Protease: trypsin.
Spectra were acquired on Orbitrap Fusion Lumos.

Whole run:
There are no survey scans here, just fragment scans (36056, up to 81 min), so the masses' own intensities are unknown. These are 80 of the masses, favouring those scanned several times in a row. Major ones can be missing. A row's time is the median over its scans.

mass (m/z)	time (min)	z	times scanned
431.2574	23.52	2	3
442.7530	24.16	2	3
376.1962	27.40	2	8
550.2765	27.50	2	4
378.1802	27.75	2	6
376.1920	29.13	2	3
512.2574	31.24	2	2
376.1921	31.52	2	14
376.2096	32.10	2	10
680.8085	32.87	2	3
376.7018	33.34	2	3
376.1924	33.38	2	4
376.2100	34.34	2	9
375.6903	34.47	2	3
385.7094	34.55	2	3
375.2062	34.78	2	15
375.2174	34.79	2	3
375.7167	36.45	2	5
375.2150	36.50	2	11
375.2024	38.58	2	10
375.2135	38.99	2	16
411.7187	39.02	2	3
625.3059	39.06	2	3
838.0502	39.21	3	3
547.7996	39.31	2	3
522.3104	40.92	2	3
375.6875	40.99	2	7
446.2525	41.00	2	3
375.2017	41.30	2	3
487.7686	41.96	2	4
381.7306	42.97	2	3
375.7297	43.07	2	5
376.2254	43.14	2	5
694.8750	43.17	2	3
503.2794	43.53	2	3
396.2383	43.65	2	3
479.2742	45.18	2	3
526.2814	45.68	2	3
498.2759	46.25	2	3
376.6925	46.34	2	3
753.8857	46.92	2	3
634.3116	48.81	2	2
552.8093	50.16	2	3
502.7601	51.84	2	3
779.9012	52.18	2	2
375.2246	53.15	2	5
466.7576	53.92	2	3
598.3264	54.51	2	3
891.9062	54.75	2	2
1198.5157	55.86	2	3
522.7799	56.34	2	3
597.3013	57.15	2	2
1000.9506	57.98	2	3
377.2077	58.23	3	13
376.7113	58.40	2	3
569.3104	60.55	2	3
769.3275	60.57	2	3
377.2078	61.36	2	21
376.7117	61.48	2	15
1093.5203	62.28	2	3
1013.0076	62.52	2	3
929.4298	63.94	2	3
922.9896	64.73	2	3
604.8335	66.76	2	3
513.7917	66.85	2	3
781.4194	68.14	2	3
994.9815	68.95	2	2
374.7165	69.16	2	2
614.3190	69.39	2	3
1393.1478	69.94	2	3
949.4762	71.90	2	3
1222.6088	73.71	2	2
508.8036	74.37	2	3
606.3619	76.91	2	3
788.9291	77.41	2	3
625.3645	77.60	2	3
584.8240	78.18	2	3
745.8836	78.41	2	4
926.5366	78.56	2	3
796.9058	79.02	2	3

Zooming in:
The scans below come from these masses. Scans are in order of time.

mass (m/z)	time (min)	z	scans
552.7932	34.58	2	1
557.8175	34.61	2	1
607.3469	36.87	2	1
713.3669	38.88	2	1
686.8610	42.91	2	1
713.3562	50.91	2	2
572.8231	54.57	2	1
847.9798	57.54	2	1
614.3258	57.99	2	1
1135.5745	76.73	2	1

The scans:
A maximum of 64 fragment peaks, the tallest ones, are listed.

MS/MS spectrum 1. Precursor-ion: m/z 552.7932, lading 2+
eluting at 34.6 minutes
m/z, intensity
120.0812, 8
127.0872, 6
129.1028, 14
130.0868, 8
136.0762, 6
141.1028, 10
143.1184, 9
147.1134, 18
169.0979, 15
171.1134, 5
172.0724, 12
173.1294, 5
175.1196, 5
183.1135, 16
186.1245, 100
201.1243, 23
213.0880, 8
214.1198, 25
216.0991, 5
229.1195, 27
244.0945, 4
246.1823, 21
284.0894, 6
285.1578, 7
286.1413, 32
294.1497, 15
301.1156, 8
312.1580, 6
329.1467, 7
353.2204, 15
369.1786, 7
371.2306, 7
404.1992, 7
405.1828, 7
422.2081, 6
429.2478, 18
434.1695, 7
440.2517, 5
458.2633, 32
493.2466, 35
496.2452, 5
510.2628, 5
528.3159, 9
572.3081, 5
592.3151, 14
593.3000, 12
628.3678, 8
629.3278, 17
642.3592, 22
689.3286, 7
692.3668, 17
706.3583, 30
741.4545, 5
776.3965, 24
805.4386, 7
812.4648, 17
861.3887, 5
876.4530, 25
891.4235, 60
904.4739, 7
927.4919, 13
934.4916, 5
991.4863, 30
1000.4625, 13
Assignments: {"129.1028": "y_1-H2O", "130.0868": "y_1-NH3", "147.1134": "y_1", "201.1243": "a_2", "229.1195": "b_2", "285.1578": "int GLN", "286.1413": "b_3", "294.1497": "y_2", "404.1992": "y_3-H2O", "405.1828": "y_3-NH3", "422.2081": "y_3", "429.2478": "y_4-CH4SO", "493.2466": "y_4", "496.2452": "y_9²⁺", "528.3159": "y_5-CH4SO", "592.3151": "y_5", "642.3592": "y_6-CH4SO", "689.3286": "y_6-NH3", "706.3583": "y_6", "812.4648": "y_8-CH4SO", "927.4919": "y_9-CH4SO", "991.4863": "y_9"}
Assignment: LDGLNVAQM[Oxidation]K
Chance of being right: 0.99

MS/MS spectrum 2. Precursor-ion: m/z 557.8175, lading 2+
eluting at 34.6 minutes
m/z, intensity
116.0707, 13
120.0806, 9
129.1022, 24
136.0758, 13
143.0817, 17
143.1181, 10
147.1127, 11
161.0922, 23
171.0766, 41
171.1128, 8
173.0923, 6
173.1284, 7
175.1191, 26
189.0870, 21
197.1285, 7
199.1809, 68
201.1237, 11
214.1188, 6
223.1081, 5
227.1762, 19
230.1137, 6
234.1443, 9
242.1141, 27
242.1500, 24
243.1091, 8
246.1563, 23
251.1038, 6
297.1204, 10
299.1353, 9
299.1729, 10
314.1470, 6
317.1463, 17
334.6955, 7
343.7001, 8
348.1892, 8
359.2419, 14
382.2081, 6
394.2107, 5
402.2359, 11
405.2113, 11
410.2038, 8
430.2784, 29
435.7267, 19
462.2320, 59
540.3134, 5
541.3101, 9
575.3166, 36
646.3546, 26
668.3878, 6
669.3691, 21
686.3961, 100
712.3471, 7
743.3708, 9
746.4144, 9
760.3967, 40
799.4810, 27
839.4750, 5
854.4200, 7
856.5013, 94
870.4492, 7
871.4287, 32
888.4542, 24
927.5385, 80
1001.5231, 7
Assignments: {"129.1022": "y_1-H2O", "147.1127": "y_1", "199.1809": "a_2", "223.1081": "y_5-NH3²⁺", "227.1762": "b_2", "234.1443": "y_2", "242.1500": "int ALG", "299.1729": "int NAL", "314.1470": "int QNA", "348.1892": "y_3", "405.2113": "y_4", "435.7267": "y_9-H2O²⁺", "462.2320": "y_5", "540.3134": "b_5", "575.3166": "y_6", "646.3546": "y_7", "743.3708": "y_8-NH3", "760.3967": "y_8", "870.4492": "y_9-H2O", "871.4287": "y_9-NH3", "888.4542": "y_9"}
Assignment: LLQNALGGNSK
Chance of being right: 0.99
Probably mixed in: STAGLQQAIAR, charge 2, m/z 558.32; its peaks: y_1 175.1191, b_2 189.0870, y_2 246.1563, b_4 317.1463, y_3 359.2419, y_4 430.2784, y_6 686.3961, y_7 799.4810, y_8 856.5013, y_9 927.5385

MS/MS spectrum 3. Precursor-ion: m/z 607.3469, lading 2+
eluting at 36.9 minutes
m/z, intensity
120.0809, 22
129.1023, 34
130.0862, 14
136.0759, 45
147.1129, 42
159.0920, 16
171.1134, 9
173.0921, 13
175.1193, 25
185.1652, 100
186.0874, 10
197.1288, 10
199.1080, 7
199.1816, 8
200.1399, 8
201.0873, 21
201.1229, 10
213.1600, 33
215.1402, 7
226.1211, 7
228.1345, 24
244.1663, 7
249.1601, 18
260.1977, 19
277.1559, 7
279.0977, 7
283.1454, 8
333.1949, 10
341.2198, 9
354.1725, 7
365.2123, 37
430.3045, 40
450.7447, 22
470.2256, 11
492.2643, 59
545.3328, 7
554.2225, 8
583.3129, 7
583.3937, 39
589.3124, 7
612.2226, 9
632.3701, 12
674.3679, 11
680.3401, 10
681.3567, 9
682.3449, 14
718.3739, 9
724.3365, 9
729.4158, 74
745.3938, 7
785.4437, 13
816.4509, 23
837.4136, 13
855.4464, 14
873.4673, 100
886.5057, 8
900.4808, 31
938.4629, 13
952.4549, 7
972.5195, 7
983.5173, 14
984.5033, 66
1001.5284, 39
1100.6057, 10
Assignments: {"129.1023": "y_1-H2O", "130.0862": "y_1-NH3", "147.1129": "y_1", "171.1134": "int GL", "185.1652": "a_2", "186.0874": "int QG", "200.1399": "int VQ-CO", "213.1600": "b_2", "228.1345": "int VQ", "260.1977": "y_2", "341.2198": "b_3", "365.2123": "y_7²⁺", "430.3045": "y_4", "470.2256": "int PSDGL", "492.2643": "y_10-H2O²⁺", "545.3328": "y_5", "583.3129": "int PSDGLL", "632.3701": "y_6", "729.4158": "y_7", "816.4509": "y_8", "873.4673": "y_9", "983.5173": "y_10-H2O", "984.5033": "y_10-NH3", "1001.5284": "y_10", "1100.6057": "y_11"}
Assignment: IVQGSPSDGLLK
Chance of being right: 0.99

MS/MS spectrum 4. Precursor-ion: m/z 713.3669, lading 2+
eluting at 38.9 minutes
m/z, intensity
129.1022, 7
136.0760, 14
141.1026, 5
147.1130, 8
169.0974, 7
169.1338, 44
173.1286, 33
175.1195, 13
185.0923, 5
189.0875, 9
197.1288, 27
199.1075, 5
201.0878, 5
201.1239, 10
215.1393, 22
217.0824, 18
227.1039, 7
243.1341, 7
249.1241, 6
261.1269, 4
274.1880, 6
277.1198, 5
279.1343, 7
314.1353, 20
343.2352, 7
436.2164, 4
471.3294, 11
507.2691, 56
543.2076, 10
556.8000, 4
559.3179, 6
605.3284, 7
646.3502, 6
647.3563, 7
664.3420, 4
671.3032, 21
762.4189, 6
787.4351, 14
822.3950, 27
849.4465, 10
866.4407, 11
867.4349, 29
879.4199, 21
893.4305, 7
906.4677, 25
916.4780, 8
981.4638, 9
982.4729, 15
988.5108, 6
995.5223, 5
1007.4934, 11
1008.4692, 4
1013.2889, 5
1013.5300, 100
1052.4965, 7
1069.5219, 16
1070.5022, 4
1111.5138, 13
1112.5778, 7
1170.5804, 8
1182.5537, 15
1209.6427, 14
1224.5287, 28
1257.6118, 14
Assignments: {"147.1130": "y_1", "189.0875": "b_2", "507.2691": "b_9²⁺", "559.3179": "b_5", "787.4351": "b_7", "867.4349": "y_7", "916.4780": "b_8", "995.5223": "y_8", "1013.5300": "b_9"}
Assignment: STIEKLDEPHEK
Chance of being right: 0.95

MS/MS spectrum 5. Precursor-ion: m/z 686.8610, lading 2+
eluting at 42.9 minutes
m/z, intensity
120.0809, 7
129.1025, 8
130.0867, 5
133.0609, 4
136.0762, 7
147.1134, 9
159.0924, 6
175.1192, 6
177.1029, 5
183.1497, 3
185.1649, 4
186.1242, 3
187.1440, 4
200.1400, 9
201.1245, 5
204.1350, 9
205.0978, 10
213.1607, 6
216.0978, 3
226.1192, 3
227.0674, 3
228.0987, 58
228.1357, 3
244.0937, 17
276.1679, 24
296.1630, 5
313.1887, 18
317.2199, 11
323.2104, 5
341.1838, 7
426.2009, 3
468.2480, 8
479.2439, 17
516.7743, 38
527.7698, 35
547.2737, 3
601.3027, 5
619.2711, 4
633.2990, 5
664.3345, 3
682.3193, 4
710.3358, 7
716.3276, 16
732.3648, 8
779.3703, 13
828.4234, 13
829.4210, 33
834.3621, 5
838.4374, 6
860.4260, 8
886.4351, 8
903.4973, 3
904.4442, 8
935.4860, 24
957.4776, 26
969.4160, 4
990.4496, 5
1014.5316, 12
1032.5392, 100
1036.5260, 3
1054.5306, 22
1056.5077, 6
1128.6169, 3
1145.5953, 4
Assignments: {"120.0809": "Imm-F", "175.1192": "y_1", "177.1029": "a_2", "205.0978": "b_2", "226.1192": "int PGA", "228.1357": "int GAV", "276.1679": "y_2", "479.2439": "y_9²⁺", "527.7698": "y_10²⁺", "633.2990": "y_5", "732.3648": "y_6", "860.4260": "y_8", "957.4776": "y_9", "1036.5260": "y_10-H2O", "1054.5306": "y_10"}
Assignment: GFLPPGAVNQDTR with an M+1 precursor
Chance of being right: 0.99

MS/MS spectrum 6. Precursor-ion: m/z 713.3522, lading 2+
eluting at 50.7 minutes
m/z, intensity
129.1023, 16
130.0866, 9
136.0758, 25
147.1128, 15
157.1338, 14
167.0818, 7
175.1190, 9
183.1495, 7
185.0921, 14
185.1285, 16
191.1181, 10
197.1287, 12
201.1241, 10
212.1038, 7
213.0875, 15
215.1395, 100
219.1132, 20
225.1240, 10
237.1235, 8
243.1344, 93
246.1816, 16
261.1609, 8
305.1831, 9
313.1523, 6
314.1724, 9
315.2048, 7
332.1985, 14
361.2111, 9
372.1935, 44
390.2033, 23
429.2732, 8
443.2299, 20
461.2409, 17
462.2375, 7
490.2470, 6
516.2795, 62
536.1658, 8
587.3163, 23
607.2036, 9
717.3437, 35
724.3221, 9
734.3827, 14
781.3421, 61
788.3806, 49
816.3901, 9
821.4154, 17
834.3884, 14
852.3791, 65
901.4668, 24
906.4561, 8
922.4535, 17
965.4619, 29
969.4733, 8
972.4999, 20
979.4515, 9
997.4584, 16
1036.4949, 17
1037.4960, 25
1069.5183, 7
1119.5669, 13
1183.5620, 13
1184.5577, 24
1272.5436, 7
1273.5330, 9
Assignments: {"129.1023": "y_1-H2O", "130.0866": "y_1-NH3", "147.1128": "y_1", "157.1338": "int AL-CO", "185.1285": "int AL", "191.1181": "int FA-CO", "215.1395": "a_2", "219.1132": "int FA", "225.1240": "b_2-H2O", "243.1344": "b_2", "246.1816": "y_2", "261.1609": "int LF", "332.1985": "int LFA", "361.2111": "y_3", "372.1935": "b_3-H2O", "390.2033": "b_3", "443.2299": "b_4-H2O", "461.2409": "b_4", "490.2470": "y_4", "717.3437": "y_7-CH4SO", "724.3221": "y_6", "781.3421": "y_7", "788.3806": "y_8-CH4SO", "852.3791": "y_8", "901.4668": "y_9-CH4SO", "965.4619": "y_9", "972.4999": "y_10-CH4SO", "1036.4949": "y_10", "1119.5669": "y_11-CH4SO", "1183.5620": "y_11"}
Assignment: ELFALAGSM[Oxidation]EDVK
Chance of being right: 0.99

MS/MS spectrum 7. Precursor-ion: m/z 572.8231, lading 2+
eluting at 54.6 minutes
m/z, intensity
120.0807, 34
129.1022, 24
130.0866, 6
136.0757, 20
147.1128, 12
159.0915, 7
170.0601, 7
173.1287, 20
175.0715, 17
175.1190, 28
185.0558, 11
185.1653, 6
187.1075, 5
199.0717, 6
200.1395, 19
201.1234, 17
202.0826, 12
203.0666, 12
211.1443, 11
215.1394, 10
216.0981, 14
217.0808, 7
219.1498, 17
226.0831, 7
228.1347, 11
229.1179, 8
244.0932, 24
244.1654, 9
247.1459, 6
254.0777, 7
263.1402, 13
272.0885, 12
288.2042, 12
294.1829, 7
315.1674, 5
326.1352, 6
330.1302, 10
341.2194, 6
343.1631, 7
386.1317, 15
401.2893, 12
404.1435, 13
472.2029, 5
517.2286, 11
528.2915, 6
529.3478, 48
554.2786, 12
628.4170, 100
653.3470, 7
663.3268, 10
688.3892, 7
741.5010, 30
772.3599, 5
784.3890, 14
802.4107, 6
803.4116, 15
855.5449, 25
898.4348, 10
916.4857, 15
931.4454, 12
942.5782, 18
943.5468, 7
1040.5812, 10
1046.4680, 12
Assignments: {"175.0715": "a_2", "175.1190": "y_1", "185.0558": "b_2-H2O", "200.1395": "int NI-CO", "202.0826": "int SN", "203.0666": "b_2", "228.1347": "int NI", "272.0885": "b_3-H2O", "288.2042": "y_2", "315.1674": "int SNI", "341.2194": "int IVQ", "386.1317": "b_4-H2O", "401.2893": "y_3", "404.1435": "b_4", "517.2286": "b_5", "529.3478": "y_4", "628.4170": "y_5", "741.5010": "y_6", "855.5449": "y_7", "942.5782": "y_8"}
Assignment: DSSNIVQLIR
Chance of being right: 0.99

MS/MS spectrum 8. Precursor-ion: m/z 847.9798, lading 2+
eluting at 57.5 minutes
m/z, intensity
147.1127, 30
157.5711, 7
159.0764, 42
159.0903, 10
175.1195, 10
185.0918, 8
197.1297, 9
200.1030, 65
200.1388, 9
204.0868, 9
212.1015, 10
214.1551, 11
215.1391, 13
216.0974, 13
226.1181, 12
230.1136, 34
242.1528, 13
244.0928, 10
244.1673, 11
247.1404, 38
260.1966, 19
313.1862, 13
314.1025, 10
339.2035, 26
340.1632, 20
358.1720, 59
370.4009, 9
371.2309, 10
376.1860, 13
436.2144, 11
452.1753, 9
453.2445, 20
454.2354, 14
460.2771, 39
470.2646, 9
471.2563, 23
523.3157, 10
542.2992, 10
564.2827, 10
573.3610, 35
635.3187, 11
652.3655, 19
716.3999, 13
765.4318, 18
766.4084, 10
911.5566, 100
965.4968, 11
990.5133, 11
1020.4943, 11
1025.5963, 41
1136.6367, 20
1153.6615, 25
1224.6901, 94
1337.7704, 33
Assignments: {"147.1127": "y_1", "159.0764": "b_2", "200.1030": "int AQ", "212.1015": "b_3-H2O", "226.1181": "int PQ", "230.1136": "b_3", "260.1966": "y_2", "313.1862": "int AQI", "339.2035": "int PQL", "340.1632": "b_4-H2O", "358.1720": "b_4", "371.2309": "y_3-H2O", "453.2445": "b_5-H2O", "460.2771": "y_4", "471.2563": "b_5", "542.2992": "b_6", "573.3610": "y_5", "652.3655": "int PQLLAE", "911.5566": "y_8", "1025.5963": "y_9", "1136.6367": "y_10-NH3", "1153.6615": "y_10", "1224.6901": "y_11", "1337.7704": "y_12"}
Assignment: SAAQIAQNPQLLAELK
Chance of being right: 0.99

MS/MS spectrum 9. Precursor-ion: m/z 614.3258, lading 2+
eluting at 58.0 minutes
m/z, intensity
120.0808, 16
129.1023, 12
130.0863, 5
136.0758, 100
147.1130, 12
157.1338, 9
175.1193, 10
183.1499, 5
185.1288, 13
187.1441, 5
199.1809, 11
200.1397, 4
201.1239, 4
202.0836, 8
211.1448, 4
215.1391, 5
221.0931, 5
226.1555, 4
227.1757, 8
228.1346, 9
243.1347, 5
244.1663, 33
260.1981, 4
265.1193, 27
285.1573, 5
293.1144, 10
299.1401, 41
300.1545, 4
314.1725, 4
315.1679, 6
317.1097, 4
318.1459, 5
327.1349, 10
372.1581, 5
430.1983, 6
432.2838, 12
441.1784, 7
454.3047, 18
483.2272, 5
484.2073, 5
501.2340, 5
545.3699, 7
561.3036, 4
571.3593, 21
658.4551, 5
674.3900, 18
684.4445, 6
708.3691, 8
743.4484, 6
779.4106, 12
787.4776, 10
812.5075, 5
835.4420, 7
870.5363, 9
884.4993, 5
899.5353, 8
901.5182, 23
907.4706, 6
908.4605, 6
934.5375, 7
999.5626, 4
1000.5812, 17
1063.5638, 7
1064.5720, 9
Assignments: {"129.1023": "y_1-H2O", "130.0863": "y_1-NH3", "136.0758": "Imm-Y", "147.1130": "y_1", "183.1499": "int PL-CO", "200.1397": "int NL-CO", "211.1448": "int PL", "221.0931": "int GY", "226.1555": "y_2-H2O", "228.1346": "int NL", "244.1663": "y_2", "285.1573": "int NLG", "299.1401": "a_2", "318.1459": "int GYP", "327.1349": "b_2", "441.1784": "b_3", "454.3047": "y_4", "674.3900": "y_6", "787.4776": "y_7", "884.4993": "y_8-NH3", "901.5182": "y_8", "1064.5720": "y_9"}
Assignment: YYNLGYPLPK
Chance of being right: 0.99

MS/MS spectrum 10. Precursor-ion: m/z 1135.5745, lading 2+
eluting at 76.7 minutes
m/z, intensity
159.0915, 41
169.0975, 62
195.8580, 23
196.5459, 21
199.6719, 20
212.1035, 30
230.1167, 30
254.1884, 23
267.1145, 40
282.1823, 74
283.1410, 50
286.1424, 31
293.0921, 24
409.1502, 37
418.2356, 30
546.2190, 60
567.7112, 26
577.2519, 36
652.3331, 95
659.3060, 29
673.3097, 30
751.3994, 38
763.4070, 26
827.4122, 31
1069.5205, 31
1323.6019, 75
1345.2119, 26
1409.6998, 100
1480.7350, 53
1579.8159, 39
Assignments: {"169.0975": "int PA", "212.1035": "int NP", "267.1145": "a_2", "282.1823": "int PAI", "283.1410": "int NPA", "409.1502": "b_3", "418.2356": "y_4", "546.2190": "int PDAFD", "577.2519": "b_5", "652.3331": "y_6", "659.3060": "int PDAFDI", "673.3097": "b_6-NH3", "751.3994": "y_7", "1409.6998": "y_13", "1480.7350": "y_14", "1579.8159": "y_15"}
Assignment: YMNPAIVAPDAFDIVSFGVDK with an M+1 precursor
Chance of being right: 0.90

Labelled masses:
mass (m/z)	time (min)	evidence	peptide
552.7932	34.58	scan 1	LDGLNVAQM[Oxidation]K
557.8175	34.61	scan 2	LLQNALGGNSK
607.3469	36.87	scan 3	IVQGSPSDGLLK
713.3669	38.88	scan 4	STIEKLDEPHEK
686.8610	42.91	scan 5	GFLPPGAVNQDTR with an M+1 precursor
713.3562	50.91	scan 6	ELFALAGSM[Oxidation]EDVK
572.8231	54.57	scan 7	DSSNIVQLIR
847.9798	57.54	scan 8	SAAQIAQNPQLLAELK
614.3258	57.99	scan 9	YYNLGYPLPK
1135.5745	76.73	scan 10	YMNPAIVAPDAFDIVSFGVDK with an M+1 precursor